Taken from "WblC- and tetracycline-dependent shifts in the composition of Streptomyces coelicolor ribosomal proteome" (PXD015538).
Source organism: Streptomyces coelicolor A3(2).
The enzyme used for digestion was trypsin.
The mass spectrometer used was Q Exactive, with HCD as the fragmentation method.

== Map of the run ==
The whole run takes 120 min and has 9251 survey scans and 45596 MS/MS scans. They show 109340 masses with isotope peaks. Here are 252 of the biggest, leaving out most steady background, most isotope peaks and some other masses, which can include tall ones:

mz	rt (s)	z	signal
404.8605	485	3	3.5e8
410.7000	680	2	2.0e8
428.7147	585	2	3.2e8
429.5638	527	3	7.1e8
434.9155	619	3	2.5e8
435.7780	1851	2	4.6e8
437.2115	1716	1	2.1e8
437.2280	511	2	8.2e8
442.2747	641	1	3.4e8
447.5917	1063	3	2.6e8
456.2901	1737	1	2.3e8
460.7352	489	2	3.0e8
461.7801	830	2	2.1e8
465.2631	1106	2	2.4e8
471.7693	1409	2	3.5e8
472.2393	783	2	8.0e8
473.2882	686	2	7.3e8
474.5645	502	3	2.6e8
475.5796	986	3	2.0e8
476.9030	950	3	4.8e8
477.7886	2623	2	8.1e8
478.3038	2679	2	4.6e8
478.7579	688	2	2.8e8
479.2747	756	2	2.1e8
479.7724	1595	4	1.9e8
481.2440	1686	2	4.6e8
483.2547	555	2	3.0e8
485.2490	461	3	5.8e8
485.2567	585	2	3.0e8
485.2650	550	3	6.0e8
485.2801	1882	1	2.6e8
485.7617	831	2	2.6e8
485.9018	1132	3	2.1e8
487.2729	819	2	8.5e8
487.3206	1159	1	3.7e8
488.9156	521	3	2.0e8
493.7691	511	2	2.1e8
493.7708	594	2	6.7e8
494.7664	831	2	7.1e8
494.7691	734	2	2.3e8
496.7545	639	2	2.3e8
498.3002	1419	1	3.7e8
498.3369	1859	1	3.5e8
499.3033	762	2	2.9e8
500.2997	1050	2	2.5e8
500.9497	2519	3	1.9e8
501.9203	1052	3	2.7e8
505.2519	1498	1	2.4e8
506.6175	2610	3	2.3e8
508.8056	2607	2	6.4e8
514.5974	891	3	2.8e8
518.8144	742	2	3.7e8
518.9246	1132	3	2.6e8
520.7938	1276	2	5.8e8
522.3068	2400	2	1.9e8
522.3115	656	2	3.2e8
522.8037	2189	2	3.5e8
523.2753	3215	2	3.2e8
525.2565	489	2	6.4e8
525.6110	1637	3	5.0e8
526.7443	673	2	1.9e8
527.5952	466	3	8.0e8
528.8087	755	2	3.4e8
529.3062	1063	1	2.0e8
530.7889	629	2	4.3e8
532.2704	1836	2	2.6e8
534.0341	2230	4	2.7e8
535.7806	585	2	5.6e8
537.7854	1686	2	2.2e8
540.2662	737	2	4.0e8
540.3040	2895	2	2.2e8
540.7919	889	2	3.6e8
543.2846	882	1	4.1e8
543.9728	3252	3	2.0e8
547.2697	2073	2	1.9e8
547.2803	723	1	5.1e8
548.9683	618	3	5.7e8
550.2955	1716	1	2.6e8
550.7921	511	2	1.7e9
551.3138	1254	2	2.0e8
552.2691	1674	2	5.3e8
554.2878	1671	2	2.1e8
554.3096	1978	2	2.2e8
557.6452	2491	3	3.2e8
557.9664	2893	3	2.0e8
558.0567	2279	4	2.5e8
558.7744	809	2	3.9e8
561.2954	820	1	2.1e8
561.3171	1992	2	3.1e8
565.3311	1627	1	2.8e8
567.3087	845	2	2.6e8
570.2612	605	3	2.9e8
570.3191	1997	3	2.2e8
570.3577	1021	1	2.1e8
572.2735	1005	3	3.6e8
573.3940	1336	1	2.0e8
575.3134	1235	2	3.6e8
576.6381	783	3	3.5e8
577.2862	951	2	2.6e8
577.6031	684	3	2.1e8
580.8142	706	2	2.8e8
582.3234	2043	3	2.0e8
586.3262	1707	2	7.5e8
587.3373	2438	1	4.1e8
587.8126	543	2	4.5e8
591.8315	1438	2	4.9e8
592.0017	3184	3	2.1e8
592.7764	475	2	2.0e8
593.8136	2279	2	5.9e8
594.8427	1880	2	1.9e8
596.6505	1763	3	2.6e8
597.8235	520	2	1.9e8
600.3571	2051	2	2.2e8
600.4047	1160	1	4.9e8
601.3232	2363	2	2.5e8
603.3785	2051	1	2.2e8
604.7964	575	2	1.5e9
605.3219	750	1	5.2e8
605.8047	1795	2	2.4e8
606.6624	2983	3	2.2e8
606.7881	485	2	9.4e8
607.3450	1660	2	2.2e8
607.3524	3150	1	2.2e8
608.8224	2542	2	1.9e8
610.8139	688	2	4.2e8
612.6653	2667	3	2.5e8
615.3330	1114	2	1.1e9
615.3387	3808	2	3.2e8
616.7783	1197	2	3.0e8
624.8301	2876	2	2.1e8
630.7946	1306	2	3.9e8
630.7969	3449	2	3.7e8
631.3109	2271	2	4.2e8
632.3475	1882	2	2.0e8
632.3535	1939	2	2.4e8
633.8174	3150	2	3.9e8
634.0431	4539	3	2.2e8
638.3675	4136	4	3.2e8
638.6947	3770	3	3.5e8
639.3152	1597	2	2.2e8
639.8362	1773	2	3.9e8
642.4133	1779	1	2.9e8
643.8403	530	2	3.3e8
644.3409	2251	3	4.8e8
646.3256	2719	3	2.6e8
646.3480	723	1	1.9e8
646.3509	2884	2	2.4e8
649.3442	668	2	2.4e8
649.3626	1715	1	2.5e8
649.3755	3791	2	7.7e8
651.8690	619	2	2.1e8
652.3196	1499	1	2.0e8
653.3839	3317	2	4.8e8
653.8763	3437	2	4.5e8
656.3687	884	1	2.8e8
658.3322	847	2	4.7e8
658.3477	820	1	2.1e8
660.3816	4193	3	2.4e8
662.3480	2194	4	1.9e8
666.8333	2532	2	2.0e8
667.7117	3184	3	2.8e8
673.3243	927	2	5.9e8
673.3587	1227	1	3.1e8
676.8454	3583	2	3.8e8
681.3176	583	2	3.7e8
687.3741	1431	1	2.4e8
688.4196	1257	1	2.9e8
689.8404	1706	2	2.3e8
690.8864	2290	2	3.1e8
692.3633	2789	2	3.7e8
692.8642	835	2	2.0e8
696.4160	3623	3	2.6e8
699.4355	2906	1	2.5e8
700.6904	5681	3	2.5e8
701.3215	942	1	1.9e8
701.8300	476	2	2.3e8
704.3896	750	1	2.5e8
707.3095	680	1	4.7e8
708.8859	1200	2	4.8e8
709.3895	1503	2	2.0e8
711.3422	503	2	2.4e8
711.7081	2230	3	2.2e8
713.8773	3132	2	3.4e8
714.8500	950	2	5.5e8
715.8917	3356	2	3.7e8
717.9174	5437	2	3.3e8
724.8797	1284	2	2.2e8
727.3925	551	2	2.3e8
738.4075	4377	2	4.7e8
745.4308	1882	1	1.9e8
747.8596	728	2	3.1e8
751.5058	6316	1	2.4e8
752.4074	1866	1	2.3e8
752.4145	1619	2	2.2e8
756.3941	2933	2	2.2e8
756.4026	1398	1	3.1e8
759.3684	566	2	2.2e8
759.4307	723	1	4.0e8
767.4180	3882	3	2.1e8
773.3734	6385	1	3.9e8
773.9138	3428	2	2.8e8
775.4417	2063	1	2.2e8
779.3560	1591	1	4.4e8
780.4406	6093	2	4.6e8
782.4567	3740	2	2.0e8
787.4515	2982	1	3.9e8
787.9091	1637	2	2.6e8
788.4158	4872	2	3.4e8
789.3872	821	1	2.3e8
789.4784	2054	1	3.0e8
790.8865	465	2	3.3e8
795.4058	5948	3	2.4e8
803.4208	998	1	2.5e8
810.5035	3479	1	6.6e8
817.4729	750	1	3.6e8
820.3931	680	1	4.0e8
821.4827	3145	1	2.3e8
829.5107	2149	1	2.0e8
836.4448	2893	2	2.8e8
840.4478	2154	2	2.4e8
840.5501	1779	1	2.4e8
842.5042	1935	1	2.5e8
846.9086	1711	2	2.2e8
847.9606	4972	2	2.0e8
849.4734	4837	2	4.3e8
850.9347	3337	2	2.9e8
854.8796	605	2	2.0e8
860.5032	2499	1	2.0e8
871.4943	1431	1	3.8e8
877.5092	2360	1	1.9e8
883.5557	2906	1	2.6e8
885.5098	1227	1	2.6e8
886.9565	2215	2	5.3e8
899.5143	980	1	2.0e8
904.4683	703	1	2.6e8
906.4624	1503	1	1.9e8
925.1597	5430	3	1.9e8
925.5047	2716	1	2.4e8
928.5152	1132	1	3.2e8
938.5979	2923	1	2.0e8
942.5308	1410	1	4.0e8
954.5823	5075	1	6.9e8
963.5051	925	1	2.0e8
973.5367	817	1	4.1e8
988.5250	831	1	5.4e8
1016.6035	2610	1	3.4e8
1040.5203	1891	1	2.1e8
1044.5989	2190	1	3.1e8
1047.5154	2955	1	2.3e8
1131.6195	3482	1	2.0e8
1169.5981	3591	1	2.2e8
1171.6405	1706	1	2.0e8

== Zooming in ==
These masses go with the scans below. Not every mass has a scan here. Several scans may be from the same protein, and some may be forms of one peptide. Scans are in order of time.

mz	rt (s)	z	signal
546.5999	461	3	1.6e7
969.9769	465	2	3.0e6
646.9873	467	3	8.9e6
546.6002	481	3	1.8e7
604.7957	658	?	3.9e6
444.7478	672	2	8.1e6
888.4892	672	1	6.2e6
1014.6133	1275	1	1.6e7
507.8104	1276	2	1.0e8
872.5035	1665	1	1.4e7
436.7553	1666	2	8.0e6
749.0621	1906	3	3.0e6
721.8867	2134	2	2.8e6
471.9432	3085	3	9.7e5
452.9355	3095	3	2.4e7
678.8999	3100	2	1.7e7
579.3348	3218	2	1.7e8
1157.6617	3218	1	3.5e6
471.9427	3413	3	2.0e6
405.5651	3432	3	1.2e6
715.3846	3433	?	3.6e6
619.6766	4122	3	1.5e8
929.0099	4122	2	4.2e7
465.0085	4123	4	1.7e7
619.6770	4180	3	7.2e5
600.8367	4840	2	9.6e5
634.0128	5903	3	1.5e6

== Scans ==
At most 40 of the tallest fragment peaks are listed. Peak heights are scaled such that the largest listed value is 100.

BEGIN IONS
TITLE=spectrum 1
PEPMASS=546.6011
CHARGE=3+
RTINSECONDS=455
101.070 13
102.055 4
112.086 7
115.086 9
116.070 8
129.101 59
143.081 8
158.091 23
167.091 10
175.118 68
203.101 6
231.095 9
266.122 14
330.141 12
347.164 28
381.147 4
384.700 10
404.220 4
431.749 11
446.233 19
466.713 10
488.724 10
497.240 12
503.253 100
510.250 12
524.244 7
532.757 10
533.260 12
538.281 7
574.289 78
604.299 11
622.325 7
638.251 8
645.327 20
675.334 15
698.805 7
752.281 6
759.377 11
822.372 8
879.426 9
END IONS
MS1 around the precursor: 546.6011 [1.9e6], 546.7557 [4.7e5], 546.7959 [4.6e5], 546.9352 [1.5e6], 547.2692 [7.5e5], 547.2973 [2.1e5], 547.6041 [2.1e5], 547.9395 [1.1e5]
Labelled peaks: 175.118 y(1) +R, 347.164 y(3) +GD, 446.233 y(4) +V, 503.253 y(5) +G, 574.289 y(6) +A, 645.327 y(7) +A, 698.805 y(13)++, 622.325 b(5), 879.426 b(7) +EQ, 497.240 b(8)++ +N, 532.757 b(9)++ +A, 158.091 y(1)-NH3, 330.141 y(3)-NH3, 488.724 b(8)-NH3++, 524.244 b(9)-NH3++, 115.086 int. AA-CO, 143.081 int. AA, 266.122 int. AH(cam), 381.147 int. AH(cam)D, 101.070 imm(Q), 102.055 imm(E), 112.086 imm(R-NH3), 533.260 b(9)++ isotope
Suggested sequence: LKAH(cam)DEQNAAGVGDR (prob. 40%); else (cam)-LKAHDEQNAAGVGDR (prob. 20%); else LK(cam)AHDEQNAAGVGDR (prob. 5%); else LKAHD(cam)EQNAAGVGDR (prob. 5%)
Protein: Small ribosomal subunit protein uS17 (rpsQ, Q9L0D1), if the peptide is right

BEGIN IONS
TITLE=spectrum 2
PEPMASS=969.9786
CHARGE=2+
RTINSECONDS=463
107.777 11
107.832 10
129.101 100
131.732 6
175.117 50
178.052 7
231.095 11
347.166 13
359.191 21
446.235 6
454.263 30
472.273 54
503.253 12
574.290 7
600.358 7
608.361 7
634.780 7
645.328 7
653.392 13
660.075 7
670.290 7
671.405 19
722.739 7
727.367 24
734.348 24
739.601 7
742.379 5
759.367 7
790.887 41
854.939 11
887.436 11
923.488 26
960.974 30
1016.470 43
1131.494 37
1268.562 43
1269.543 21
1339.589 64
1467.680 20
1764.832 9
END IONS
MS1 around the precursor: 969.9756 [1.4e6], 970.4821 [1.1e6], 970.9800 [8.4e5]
Labelled peaks: 175.117 y(1) +R, 347.166 y(3) +GD, 446.235 y(4) +V, 503.253 y(5) +G, 574.290 y(6) +A, 645.328 y(7) +A, 759.367 y(8) +N, 887.436 y(9) +Q, 1016.470 y(10) +E, 1131.494 y(11) +D, 1268.562 y(12) +H, 634.780 y(12)++, 1339.589 y(13) +A, 670.290 y(13)++, 1467.680 y(14) +K, 734.348 y(14)++, 790.887 y(15)++ +L, 854.939 y(16)++ +K, 231.095 b(2) +TE, 359.191 b(3) +K, 472.273 b(4) +L, 671.405 b(6) +KA, 923.488 b(8) +HD, 1764.832 b(17), 454.263 b(4)-H2O, 653.392 b(6)-H2O, 960.974 parent-H2O++
Suggested sequence: TEKLKAHDEQNAAGVGDR (prob. 99%)
Protein: Small ribosomal subunit protein uS17 (rpsQ, Q9L0D1)

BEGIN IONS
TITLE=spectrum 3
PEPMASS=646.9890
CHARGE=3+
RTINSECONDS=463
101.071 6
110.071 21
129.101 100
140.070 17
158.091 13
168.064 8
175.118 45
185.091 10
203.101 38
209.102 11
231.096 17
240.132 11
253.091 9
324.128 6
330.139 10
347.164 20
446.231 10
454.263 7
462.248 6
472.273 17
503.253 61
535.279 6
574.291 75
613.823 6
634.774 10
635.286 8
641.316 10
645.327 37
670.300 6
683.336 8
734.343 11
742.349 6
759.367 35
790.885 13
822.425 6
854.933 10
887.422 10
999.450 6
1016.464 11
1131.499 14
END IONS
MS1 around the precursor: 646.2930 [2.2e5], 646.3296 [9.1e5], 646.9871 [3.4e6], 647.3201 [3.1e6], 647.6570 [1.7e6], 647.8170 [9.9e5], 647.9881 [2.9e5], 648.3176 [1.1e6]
The same neutral mass as scan 2, at another charge and at about the same time. Shared peaks include scan 2's y(9), y(10), y(11), y(12)++, y(13)++, y(14)++, y(15)++ and y(16)++.
Labelled peaks: 175.118 y(1) +R, 347.164 y(3) +GD, 446.231 y(4) +V, 503.253 y(5) +G, 574.291 y(6) +A, 645.327 y(7) +A, 759.367 y(8) +N, 887.422 y(9) +Q, 1016.464 y(10) +E, 1131.499 y(11) +D, 634.774 y(12)++ +H, 670.300 y(13)++ +A, 734.343 y(14)++ +K, 790.885 y(15)++ +L, 854.933 y(16)++ +K, 231.096 b(2) +TE, 472.273 b(4) +KL, 462.248 b(8)++, 683.336 b(12)++, 158.091 y(1)-NH3, 330.139 y(3)-NH3, 742.349 y(8)-NH3, 999.450 y(10)-NH3, 454.263 b(4)-H2O, 203.101 a(2), 641.316 parent-NH3+++, 209.102 int. AH, 253.091 int. HD, 324.128 int. AHD, 101.071 imm(Q), 110.071 imm(H)
Suggested sequence: TEKLKAHDEQNAAGVGDR (prob. 99%)
Protein: Small ribosomal subunit protein uS17 (rpsQ, Q9L0D1)

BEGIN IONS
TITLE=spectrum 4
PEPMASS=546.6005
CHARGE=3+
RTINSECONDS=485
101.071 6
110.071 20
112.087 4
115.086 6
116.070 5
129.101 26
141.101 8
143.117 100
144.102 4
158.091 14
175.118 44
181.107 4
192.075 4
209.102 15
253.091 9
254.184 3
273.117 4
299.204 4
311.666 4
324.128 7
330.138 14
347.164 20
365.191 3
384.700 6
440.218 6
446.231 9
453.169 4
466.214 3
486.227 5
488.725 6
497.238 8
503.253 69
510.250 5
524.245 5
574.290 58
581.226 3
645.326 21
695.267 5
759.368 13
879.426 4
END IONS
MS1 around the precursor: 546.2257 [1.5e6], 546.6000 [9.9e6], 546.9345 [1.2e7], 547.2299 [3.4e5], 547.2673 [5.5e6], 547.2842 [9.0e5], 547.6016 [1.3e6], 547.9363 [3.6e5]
Labelled peaks: 175.118 y(1) +R, 347.164 y(3) +GD, 446.231 y(4) +V, 503.253 y(5) +G, 574.290 y(6) +A, 645.326 y(7) +A, 759.368 y(8) +N, 299.204 b(2) +(cam)-LK, 311.666 b(5)++ +AHD, 879.426 b(7) +EQ, 440.218 b(7)++, 497.238 b(8)++ +N, 158.091 y(1)-NH3, 273.117 y(2)-NH3, 330.138 y(3)-NH3, 486.227 y(5)-NH3, 141.101 b(2)-H2O++, 488.725 b(8)-NH3++, 524.245 b(9)-NH3++, 143.117 a(1), 181.107 int. AH-CO, 209.102 int. AH, 253.091 int. HD, 324.128 int. AHD, 453.169 int. AHDE, 101.071 imm(Q), 110.071 imm(H), 112.087 imm(R-NH3)
Suggested sequence: (cam)-LKAHDEQNAAGVGDR (prob. 50%); else LK(cam)AHDEQNAAGVGDR (prob. 20%)
Protein: Small ribosomal subunit protein uS17 (rpsQ, Q9L0D1), if the peptide is right

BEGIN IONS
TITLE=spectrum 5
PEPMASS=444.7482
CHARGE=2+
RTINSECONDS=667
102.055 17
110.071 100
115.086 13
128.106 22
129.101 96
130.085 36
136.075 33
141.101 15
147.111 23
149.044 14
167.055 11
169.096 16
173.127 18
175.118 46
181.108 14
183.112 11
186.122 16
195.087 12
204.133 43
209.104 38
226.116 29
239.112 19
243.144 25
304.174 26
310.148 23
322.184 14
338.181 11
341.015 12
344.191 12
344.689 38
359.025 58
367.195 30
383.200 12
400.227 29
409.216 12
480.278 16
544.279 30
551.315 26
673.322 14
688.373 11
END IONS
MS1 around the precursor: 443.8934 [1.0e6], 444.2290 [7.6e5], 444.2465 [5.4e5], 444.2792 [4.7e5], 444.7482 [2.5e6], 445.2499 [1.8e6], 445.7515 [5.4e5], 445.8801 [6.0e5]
Labelled peaks: 147.111 y(1) +K, 204.133 y(2) +G, 367.195 y(3) +Y, 480.278 y(4) +L, 551.315 y(5) +A, 688.373 y(6) +H, 344.689 y(6)++, 338.181 b(3) +VTH, 409.216 b(4) +A, 129.101 y(1)-H2O, 130.085 y(1)-NH3, 186.122 y(2)-H2O, 183.112 b(2)-H2O, 173.127 a(2), 310.148 int. THA, 322.184 int. HAL, 110.071 imm(H), 136.075 imm(Y)
Suggested sequence: VTHALYGK (prob. 99%)
Protein: Small ribosomal subunit protein uS17 (rpsQ, Q9L0D1)

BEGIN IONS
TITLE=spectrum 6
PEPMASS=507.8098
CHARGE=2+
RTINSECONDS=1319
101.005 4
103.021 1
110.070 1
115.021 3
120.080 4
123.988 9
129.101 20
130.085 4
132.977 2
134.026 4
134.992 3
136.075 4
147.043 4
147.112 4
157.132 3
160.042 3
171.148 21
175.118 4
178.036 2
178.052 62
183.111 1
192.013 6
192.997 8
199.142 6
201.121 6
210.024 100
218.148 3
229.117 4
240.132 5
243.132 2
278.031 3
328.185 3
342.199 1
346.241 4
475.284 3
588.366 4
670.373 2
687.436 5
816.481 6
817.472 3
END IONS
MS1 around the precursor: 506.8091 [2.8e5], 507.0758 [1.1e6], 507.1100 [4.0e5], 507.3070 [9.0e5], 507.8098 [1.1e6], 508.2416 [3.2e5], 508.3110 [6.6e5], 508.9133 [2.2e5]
Labelled peaks: 147.112 y(1) +K, 218.148 y(2) +A, 346.241 y(3) +K, 475.284 y(4) +E, 588.366 y(5) +L, 687.436 y(6) +V, 816.481 y(7) +E, 199.142 b(2) +VV, 328.185 b(3) +E, 129.101 y(1)-H2O, 130.085 y(1)-NH3, 201.121 y(2)-NH3, 171.148 a(2), 342.199 int. EVL
Suggested sequence: VVEVLEKAK (prob. 99%)
Protein: Small ribosomal subunit protein uS17 (rpsQ, Q9L0D1)

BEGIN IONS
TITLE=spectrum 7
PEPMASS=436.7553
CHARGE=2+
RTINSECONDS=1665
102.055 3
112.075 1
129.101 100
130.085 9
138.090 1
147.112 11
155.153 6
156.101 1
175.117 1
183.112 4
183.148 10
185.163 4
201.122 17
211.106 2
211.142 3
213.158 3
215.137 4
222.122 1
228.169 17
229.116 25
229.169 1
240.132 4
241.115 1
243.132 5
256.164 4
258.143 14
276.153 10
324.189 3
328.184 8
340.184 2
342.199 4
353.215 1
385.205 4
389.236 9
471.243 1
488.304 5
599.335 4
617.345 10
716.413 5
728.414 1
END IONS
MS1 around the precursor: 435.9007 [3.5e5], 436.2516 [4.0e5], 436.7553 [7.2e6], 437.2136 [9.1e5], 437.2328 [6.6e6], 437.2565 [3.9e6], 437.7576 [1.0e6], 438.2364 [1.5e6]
Labelled peaks: 147.112 y(1) +K, 276.153 y(2) +E, 389.236 y(3) +L, 488.304 y(4) +V, 617.345 y(5) +E, 716.413 y(6) +V, 256.164 b(2) +(cam)-VV, 385.205 b(3) +E, 130.085 y(1)-NH3, 258.143 y(2)-H2O, 599.335 y(5)-H2O, 129.101 a(1), 228.169 a(2), 185.163 int. VL-CO, 201.122 int. VE-CO, 211.106 int. VE-H2O, 213.158 int. VL, 215.137 int. LE-CO, 229.116 int. VE, 243.132 int. LE, 324.189 int. EVL-H2O, 328.184 int. VEV, 342.199 int. EVL, 471.243 int. EVLE, 102.055 imm(E)
Suggested sequence: (cam)-VVEVLEK (prob. 90%)
Protein: Small ribosomal subunit protein uS17 (rpsQ, Q9L0D1)

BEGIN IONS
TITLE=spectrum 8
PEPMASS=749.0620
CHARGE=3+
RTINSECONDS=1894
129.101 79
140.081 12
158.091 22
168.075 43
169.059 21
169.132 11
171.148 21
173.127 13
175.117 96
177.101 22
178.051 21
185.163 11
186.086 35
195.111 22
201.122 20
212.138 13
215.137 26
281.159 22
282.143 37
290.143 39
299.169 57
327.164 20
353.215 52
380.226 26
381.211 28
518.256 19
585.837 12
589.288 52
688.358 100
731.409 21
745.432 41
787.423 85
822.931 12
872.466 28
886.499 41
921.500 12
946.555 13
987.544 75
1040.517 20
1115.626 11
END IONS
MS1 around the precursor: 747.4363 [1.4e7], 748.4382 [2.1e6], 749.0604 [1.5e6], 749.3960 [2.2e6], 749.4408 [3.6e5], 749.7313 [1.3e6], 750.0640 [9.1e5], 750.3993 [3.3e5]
Labelled peaks: nothing assigned
Suggested sequence: none found

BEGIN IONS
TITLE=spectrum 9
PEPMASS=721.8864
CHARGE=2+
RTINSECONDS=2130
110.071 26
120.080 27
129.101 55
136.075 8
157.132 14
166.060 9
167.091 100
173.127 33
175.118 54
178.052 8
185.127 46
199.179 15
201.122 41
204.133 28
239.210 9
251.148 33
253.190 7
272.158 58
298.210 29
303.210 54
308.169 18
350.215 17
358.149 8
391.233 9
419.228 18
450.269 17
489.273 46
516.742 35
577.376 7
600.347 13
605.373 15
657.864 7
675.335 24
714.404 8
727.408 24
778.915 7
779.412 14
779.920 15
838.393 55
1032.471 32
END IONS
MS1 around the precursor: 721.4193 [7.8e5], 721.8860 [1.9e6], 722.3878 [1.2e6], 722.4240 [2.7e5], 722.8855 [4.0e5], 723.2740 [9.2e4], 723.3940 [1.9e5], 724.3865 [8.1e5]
Labelled peaks: nothing assigned
Suggested sequence: not identified

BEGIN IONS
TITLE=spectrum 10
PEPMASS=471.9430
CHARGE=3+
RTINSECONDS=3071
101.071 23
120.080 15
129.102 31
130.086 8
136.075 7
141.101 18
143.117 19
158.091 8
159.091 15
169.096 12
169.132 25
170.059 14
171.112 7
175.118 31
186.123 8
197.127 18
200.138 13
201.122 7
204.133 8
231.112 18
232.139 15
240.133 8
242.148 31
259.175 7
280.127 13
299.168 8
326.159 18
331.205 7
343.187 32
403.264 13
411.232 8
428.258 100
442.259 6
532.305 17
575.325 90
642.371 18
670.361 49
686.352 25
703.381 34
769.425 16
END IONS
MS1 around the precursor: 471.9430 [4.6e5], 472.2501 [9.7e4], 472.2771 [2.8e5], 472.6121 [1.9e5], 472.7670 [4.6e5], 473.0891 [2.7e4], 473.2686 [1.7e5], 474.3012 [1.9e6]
Labelled peaks: 403.264 y(3) +K(cam)AK, 532.305 y(4) +E, 343.187 b(2) +WR, 442.259 b(3) +V, 670.361 b(5) +VE, 769.425 b(6) +V, 129.102 y(1)-H2O, 130.086 y(1)-NH3, 200.138 y(2)-H2O, 201.122 y(2)-NH3, 326.159 b(2)-NH3, 642.371 a(5), 159.091 imm(W)
Suggested sequence: WRVVEVLEK(cam)AK (prob. 70%)
Protein: Small ribosomal subunit protein uS17 (rpsQ, Q9L0D1), if the peptide is right

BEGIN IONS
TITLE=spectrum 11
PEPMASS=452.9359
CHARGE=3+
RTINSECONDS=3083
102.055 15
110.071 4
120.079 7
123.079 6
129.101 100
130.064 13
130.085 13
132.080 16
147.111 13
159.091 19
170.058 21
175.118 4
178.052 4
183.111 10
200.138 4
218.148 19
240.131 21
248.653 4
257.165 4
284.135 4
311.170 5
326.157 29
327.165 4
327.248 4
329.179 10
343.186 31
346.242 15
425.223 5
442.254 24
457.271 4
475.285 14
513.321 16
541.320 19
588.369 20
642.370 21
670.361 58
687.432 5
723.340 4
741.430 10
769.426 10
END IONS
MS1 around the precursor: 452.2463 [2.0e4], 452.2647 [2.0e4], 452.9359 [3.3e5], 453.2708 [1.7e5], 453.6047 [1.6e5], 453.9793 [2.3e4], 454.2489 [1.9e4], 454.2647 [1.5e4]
Relative to scan 6, the neutral mass is about 342.18 Da heavier. Recurring here: scan 6's y(1), y(2), y(3), y(4), y(5) and y(6). Moved by the same mass: that scan's b(2) to 541.320 (b(4) here), b(3) to 670.361 (b(5) here).
Labelled peaks: 147.111 y(1) +K, 218.148 y(2) +A, 346.242 y(3) +K, 475.285 y(4) +E, 588.369 y(5) +L, 687.432 y(6) +V, 343.186 b(2) +WR, 442.254 b(3) +V, 541.320 b(4) +V, 670.361 b(5) +E, 769.426 b(6) +V, 129.101 y(1)-H2O, 130.085 y(1)-NH3, 200.138 y(2)-H2O, 457.271 y(4)-H2O, 326.157 b(2)-NH3, 425.223 b(3)-NH3, 513.321 a(4), 642.370 a(5), 741.430 a(6), 311.170 int. EKA-H2O, 329.179 int. EKA, 102.055 imm(E), 159.091 imm(W)
Suggested sequence: WRVVEVLEKAK (prob. 99%)
Protein: Small ribosomal subunit protein uS17 (rpsQ, Q9L0D1)

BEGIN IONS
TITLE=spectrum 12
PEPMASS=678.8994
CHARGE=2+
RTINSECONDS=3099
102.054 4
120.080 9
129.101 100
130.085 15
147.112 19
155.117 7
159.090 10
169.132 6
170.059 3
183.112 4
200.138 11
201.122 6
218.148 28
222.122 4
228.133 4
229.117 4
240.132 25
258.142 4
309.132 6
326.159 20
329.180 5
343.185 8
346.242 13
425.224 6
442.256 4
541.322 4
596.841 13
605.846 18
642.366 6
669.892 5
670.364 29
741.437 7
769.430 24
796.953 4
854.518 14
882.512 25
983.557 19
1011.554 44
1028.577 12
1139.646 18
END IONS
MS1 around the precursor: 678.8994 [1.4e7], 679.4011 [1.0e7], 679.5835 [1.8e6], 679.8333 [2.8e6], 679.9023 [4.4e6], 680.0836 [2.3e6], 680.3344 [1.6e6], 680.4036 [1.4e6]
The same neutral mass as scan 11, at another charge and at about the same time. Recurring here: scan 11's b(2), b(3), b(4), b(5), b(6), y(1), y(2) and y(3).
Labelled peaks: 147.112 y(1) +K, 218.148 y(2) +A, 346.242 y(3) +K, 343.185 b(2) +WR, 442.256 b(3) +V, 541.322 b(4) +V, 670.364 b(5) +E, 769.430 b(6) +V, 882.512 b(7) +L, 1011.554 b(8) +E, 1139.646 b(9) +K, 605.846 b(10)++ +A, 129.101 y(1)-H2O, 130.085 y(1)-NH3, 200.138 y(2)-H2O, 201.122 y(2)-NH3, 326.159 b(2)-NH3, 425.224 b(3)-NH3, 596.841 b(10)-H2O++, 642.366 a(5), 741.437 a(6), 854.518 a(7), 983.557 a(8), 669.892 parent-H2O++, 229.117 int. VE, 240.132 int. EK-H2O, 258.142 int. EK, 329.180 int. EKA, 102.054 imm(E), 159.090 imm(W)
Suggested sequence: WRVVEVLEKAK (prob. 99%)
Protein: Small ribosomal subunit protein uS17 (rpsQ, Q9L0D1)

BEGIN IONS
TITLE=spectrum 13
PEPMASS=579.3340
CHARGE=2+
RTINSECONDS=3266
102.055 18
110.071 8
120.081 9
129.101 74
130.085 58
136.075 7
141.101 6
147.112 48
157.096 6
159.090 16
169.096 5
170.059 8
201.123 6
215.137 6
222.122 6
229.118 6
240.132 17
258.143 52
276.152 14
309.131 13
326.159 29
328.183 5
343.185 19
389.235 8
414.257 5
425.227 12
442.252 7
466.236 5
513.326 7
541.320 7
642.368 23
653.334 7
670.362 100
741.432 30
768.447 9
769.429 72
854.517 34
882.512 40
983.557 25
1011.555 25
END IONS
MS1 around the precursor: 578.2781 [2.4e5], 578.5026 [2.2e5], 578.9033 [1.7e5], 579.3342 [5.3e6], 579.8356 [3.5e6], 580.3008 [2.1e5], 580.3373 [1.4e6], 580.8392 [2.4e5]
Compared with scan 12, this peptide measures about 199.13 Da lighter. Recurring here: that scan's b(2), b(3), b(4), b(5), b(6), b(7), b(8) and y(1).
Labelled peaks: 147.112 y(1) +K, 276.152 y(2) +E, 389.235 y(3) +L, 343.185 b(2) +WR, 442.252 b(3) +V, 541.320 b(4) +V, 670.362 b(5) +E, 769.429 b(6) +V, 882.512 b(7) +L, 1011.555 b(8) +E, 129.101 y(1)-H2O, 130.085 y(1)-NH3, 258.143 y(2)-H2O, 326.159 b(2)-NH3, 425.227 b(3)-NH3, 653.334 b(5)-NH3, 414.257 a(3), 513.326 a(4), 642.368 a(5), 741.432 a(6), 854.517 a(7), 983.557 a(8), 201.123 int. VE-CO, 229.118 int. VE, 328.183 int. VVE, 102.055 imm(E), 159.090 imm(W)
Suggested sequence: WRVVEVLEK (prob. 99%)
Protein: Small ribosomal subunit protein uS17 (rpsQ, Q9L0D1)

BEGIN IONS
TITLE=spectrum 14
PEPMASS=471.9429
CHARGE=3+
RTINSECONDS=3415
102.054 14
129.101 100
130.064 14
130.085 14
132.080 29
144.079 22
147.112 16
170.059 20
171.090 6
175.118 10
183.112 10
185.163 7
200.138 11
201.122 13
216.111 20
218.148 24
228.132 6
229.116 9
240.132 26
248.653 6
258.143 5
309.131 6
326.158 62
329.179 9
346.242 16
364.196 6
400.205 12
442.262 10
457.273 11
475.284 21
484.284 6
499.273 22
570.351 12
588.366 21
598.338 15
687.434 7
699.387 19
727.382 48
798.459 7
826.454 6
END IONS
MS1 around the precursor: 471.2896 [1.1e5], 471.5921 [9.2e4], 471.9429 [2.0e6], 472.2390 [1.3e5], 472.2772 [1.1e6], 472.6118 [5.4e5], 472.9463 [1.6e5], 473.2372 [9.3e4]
Relative to scan 11, this peptide measures about 57.02 Da heavier. Recurring here: that scan's y(1), y(2), y(3), y(4), y(5) and y(6). Shifted by that mass: that scan's b(2) to 400.205, b(3) to 499.273, b(4) to 598.338, b(5) to 727.382, b(6) to 826.454.
Labelled peaks: 147.112 y(1) +K, 218.148 y(2) +A, 346.242 y(3) +K, 475.284 y(4) +E, 588.366 y(5) +L, 687.434 y(6) +V, 400.205 b(2) +(cam)-WR, 499.273 b(3) +V, 598.338 b(4) +V, 727.382 b(5) +E, 364.196 b(5)++, 826.454 b(6) +V, 129.101 y(1)-H2O, 130.085 y(1)-NH3, 200.138 y(2)-H2O, 201.122 y(2)-NH3, 457.273 y(4)-H2O, 570.351 y(5)-H2O, 798.459 y(7)-H2O, 216.111 a(1), 699.387 a(5), 229.116 int. VE, 240.132 int. EK-H2O, 258.143 int. EK, 329.179 int. EKA, 442.262 int. LEKA, 484.284 int. RVVE, 102.054 imm(E)
Suggested sequence: (cam)-WRVVEVLEKAK (prob. 70%)
Protein: Small ribosomal subunit protein uS17 (rpsQ, Q9L0D1), if the peptide is right

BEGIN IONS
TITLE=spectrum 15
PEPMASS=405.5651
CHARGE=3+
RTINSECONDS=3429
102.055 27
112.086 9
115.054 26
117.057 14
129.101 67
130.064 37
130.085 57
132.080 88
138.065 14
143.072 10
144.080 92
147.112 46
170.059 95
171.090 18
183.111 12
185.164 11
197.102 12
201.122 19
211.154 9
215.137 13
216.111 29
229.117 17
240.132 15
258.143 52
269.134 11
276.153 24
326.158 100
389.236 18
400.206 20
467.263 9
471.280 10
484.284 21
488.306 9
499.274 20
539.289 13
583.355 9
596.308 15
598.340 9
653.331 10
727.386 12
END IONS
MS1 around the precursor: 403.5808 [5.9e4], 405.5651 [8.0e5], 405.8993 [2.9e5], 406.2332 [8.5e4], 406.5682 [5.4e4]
Compared with scan 13, the neutral mass is about 57.02 Da heavier. Recurring here: scan 13's y(1), y(2) and y(3). Moved by the same mass: scan 13's b(2) to 400.206, b(3) to 499.274, b(4) to 598.340, b(5) to 727.386.
Labelled peaks: 147.112 y(1) +K, 276.153 y(2) +E, 389.236 y(3) +L, 488.306 y(4) +V, 400.206 b(2) +(cam)-WR, 499.274 b(3) +V, 598.340 b(4) +V, 727.386 b(5) +E, 129.101 y(1)-H2O, 130.085 y(1)-NH3, 258.143 y(2)-H2O, 216.111 a(1), 471.280 a(3), 484.284 int. RVVE, 102.055 imm(E), 112.086 imm(R-NH3)
Suggested sequence: (cam)-WRVVEVLEK (prob. 55%)
Protein: Small ribosomal subunit protein uS17 (rpsQ, Q9L0D1), if the peptide is right

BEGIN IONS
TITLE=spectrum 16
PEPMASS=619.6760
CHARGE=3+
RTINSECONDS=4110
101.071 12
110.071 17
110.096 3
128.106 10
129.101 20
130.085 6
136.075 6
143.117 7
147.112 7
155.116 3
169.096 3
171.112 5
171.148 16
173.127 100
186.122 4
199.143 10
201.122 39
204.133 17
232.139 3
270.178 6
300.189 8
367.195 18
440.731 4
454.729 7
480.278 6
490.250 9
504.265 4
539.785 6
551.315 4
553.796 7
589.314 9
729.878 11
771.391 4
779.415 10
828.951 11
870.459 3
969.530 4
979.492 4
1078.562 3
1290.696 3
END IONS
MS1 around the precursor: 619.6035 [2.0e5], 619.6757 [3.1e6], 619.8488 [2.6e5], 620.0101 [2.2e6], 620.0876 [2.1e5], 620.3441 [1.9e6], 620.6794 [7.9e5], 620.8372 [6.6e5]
Relative to scan 5, the neutral mass is about 968.52 Da heavier. Shared peaks include scan 5's y(1), y(2), y(3), y(4) and y(5). Moved by the same mass, divided by the ion's charge: scan 5's y(6)++ to 828.951 (y(15)++ here).
Labelled peaks: 147.112 y(1) +K, 204.133 y(2) +G, 367.195 y(3) +Y, 480.278 y(4) +L, 551.315 y(5) +A, 729.878 y(13)++, 779.415 y(14)++ +V, 828.951 y(15)++ +V, 201.122 b(2) +TV, 300.189 b(3) +V, 969.530 b(9), 129.101 y(1)-H2O, 130.085 y(1)-NH3, 186.122 y(2)-H2O, 173.127 a(2), 143.117 int. VA-CO, 171.112 int. VA, 171.148 int. VV-CO, 199.143 int. VV, 270.178 int. VVA, 110.071 imm(H), 136.075 imm(Y)
Suggested sequence: TVVVAVEDRVTHALYGK (prob. 99%)
Protein: Small ribosomal subunit protein uS17 (rpsQ, Q9L0D1)

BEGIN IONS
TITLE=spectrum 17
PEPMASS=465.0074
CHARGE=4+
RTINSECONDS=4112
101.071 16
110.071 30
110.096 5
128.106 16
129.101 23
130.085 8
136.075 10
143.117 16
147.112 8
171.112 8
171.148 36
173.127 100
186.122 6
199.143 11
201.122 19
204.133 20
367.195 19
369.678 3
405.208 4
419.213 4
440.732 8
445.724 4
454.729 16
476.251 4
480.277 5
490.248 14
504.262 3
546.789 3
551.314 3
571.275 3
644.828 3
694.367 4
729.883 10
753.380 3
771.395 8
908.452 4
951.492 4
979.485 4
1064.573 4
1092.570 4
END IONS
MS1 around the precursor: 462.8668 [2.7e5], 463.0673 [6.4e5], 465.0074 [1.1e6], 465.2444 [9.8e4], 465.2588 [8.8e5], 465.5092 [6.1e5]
The same neutral mass as scan 16, at another charge and at about the same time. Recurring here: scan 16's b(2), y(1), y(2), y(3), y(4), y(5) and y(13)++.
Labelled peaks: 147.112 y(1) +K, 204.133 y(2) +G, 367.195 y(3) +Y, 480.277 y(4) +L, 551.314 y(5) +A, 644.828 y(11)++, 694.367 y(12)++ +V, 729.883 y(13)++ +A, 201.122 b(2) +TV, 129.101 y(1)-H2O, 130.085 y(1)-NH3, 186.122 y(2)-H2O, 173.127 a(2), 143.117 int. VA-CO, 171.112 int. VA, 171.148 int. VV-CO, 199.143 int. VV, 405.208 int. ALYG, 110.071 imm(H), 136.075 imm(Y)
Suggested sequence: TVVVAVEDRVTHALYGK (prob. 99%)
Protein: Small ribosomal subunit protein uS17 (rpsQ, Q9L0D1)

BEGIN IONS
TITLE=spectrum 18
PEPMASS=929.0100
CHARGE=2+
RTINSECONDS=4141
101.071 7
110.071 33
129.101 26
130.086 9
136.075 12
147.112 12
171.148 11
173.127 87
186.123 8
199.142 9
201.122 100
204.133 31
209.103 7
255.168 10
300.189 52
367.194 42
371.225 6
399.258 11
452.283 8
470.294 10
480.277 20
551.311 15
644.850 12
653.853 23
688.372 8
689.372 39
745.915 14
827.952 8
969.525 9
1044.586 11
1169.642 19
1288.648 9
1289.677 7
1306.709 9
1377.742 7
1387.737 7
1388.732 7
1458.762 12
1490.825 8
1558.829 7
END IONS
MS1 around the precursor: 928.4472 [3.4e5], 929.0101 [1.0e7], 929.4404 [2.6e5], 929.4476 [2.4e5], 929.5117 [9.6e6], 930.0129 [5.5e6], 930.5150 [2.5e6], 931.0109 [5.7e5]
The same neutral mass as scan 16, at another charge. Recurring here: scan 16's b(2), b(3), b(9), y(1), y(2), y(3), y(4) and y(5).
Labelled peaks: 147.112 y(1) +K, 204.133 y(2) +G, 367.194 y(3) +Y, 480.277 y(4) +L, 551.311 y(5) +A, 688.372 y(6) +H, 1044.586 y(9) +RVT, 1288.648 y(11) +ED, 1387.737 y(12) +V, 1458.762 y(13) +A, 201.122 b(2) +TV, 300.189 b(3) +V, 399.258 b(4) +V, 470.294 b(5) +A, 969.525 b(9), 1169.642 b(11) +VT, 1306.709 b(12) +H, 653.853 b(12)++, 1377.742 b(13) +A, 689.372 b(13)++, 1490.825 b(14) +L, 745.915 b(14)++, 129.101 y(1)-H2O, 130.086 y(1)-NH3, 186.123 y(2)-H2O, 452.283 b(5)-H2O, 1289.677 b(12)-NH3, 644.850 b(12)-H2O++, 173.127 a(2), 171.148 int. VV-CO, 199.142 int. VV, 209.103 int. HA, 110.071 imm(H), 136.075 imm(Y), 1388.732 y(12) isotope
Suggested sequence: TVVVAVEDRVTHALYGK (prob. 99%)
Protein: Small ribosomal subunit protein uS17 (rpsQ, Q9L0D1)

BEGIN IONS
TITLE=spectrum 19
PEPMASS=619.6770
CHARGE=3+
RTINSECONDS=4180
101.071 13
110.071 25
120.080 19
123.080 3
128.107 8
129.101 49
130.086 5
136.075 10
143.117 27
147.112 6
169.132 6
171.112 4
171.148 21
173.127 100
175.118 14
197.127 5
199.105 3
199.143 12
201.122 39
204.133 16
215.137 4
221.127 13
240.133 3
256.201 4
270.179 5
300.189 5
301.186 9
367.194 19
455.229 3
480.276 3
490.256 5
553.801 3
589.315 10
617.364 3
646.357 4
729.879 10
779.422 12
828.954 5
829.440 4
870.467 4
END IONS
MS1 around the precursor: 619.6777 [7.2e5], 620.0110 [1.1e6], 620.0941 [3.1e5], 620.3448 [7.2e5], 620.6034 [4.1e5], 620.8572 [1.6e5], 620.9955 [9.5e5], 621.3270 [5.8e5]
Same precursor as scan 16. The peaks in common include scan 16's b(3), y(1), y(2), y(3), y(4), y(13)++, y(14)++ and y(15)++.
Labelled peaks: 147.112 y(1) +K, 204.133 y(2) +G, 367.194 y(3) +Y, 480.276 y(4) +L, 729.879 y(13)++, 779.422 y(14)++ +V, 828.954 y(15)++ +V, 201.122 b(2) +TV, 300.189 b(3) +V, 129.101 y(1)-H2O, 130.086 y(1)-NH3, 870.467 y(8)-H2O, 173.127 a(2), 143.117 int. VA-CO, 171.112 int. VA, 171.148 int. VV-CO, 199.143 int. VV, 270.179 int. VVA, 110.071 imm(H), 136.075 imm(Y)
Suggested sequence: TVVVAVEDRVTHALYGK (prob. 90%)
Protein: Small ribosomal subunit protein uS17 (rpsQ, Q9L0D1)

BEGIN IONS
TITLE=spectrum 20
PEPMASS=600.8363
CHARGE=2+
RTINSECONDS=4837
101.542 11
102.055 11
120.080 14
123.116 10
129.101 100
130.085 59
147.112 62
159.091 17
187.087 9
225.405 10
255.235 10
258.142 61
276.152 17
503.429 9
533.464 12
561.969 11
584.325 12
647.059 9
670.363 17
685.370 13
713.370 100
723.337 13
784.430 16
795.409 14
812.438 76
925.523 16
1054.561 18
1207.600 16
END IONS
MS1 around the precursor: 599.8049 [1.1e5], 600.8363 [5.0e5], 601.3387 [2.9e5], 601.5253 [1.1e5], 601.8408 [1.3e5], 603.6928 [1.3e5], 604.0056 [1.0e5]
Against scan 13, this peptide measures about 43.00 Da heavier. Recurring here: scan 13's y(1) and y(2). Moved by the same mass: that scan's b(4) to 584.325, b(5) to 713.370, b(6) to 812.438, b(7) to 925.523, b(8) to 1054.561.
Labelled peaks: 147.112 y(1) +K, 276.152 y(2) +E, 584.325 b(4), 713.370 b(5) +E, 812.438 b(6) +V, 925.523 b(7) +L, 1054.561 b(8) +E, 129.101 y(1)-H2O, 130.085 y(1)-NH3, 258.142 y(2)-H2O, 795.409 b(6)-NH3, 685.370 a(5), 102.055 imm(E), 159.091 imm(W)
Suggested sequence: (carb)-WRVVEVLEK (prob. 75%)
Protein: Small ribosomal subunit protein uS17 (rpsQ, Q9L0D1), if the peptide is right

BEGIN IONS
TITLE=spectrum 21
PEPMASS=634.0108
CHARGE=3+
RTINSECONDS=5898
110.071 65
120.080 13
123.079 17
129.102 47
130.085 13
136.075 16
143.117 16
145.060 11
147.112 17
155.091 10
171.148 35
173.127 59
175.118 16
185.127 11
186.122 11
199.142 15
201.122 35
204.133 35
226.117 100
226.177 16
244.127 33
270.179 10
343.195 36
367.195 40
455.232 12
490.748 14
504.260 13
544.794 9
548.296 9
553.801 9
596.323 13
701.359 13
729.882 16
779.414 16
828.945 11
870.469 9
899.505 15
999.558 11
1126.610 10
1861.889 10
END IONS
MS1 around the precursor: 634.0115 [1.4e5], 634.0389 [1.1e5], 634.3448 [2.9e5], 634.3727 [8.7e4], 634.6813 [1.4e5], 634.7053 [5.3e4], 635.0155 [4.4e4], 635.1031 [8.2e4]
Labelled peaks: 147.112 y(1) +K, 204.133 y(2) +G, 367.195 y(3) +Y, 729.882 y(13)++, 779.414 y(14)++ +V, 828.945 y(15)++ +V, 145.060 b(1) +(carb)-T, 244.127 b(2) +V, 343.195 b(3) +V, 129.102 y(1)-H2O, 130.085 y(1)-NH3, 186.122 y(2)-H2O, 870.469 y(8)-H2O, 226.117 b(2)-H2O, 171.148 int. VV-CO, 173.127 int. VT-CO, 185.127 int. AL, 199.142 int. VV, 201.122 int. VT, 270.179 int. VVA, 110.071 imm(H), 136.075 imm(Y)
Suggested sequence: (carb)-TVVVAVEDRVTHALYGK (prob. 40%)
Protein: Small ribosomal subunit protein uS17 (rpsQ, Q9L0D1), if the peptide is right

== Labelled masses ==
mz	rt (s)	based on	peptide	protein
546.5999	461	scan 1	LKAH(cam)DEQNAAGVGDR (only a guess)	rpsQ, if the peptide is right
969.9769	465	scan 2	TEKLKAHDEQNAAGVGDR	rpsQ
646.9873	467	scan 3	TEKLKAHDEQNAAGVGDR	rpsQ
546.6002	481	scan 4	(cam)-LKAHDEQNAAGVGDR (only a guess)	rpsQ, if the peptide is right
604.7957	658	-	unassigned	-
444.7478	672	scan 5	VTHALYGK	rpsQ
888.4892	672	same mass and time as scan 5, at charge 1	VTHALYGK	rpsQ
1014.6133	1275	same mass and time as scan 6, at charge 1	VVEVLEKAK	rpsQ
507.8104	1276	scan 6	VVEVLEKAK	rpsQ
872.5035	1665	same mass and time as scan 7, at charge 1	(cam)-VVEVLEK	rpsQ
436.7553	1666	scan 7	(cam)-VVEVLEK	rpsQ
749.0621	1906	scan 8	unassigned	-
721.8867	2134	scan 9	unassigned	-
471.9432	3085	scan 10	WRVVEVLEK(cam)AK (uncertain)	rpsQ, if the peptide is right
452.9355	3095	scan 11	WRVVEVLEKAK	rpsQ
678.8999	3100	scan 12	WRVVEVLEKAK	rpsQ
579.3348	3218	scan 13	WRVVEVLEK	rpsQ
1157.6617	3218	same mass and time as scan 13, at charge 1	WRVVEVLEK	rpsQ
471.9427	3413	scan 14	(cam)-WRVVEVLEKAK (uncertain)	rpsQ, if the peptide is right
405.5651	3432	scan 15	(cam)-WRVVEVLEK (uncertain)	rpsQ, if the peptide is right
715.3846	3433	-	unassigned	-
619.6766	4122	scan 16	TVVVAVEDRVTHALYGK	rpsQ
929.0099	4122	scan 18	TVVVAVEDRVTHALYGK	rpsQ
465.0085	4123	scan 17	TVVVAVEDRVTHALYGK	rpsQ
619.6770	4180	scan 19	TVVVAVEDRVTHALYGK	rpsQ
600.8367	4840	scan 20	(carb)-WRVVEVLEK (uncertain)	rpsQ, if the peptide is right
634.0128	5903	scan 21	(carb)-TVVVAVEDRVTHALYGK (only a guess)	rpsQ, if the peptide is right

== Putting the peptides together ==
- Scans 2, 3, 5, 6, 7, 11, 12, 13, 16, 17, 18 and 19: 7 peptides of Small ribosomal subunit protein uS17 (rpsQ, Q9L0D1). These scans cover residues 32-48, 53-70 and 85-95 of its 95 residues. Scans 1, 4, 10, 14, 15, 20 and 21 may belong here too.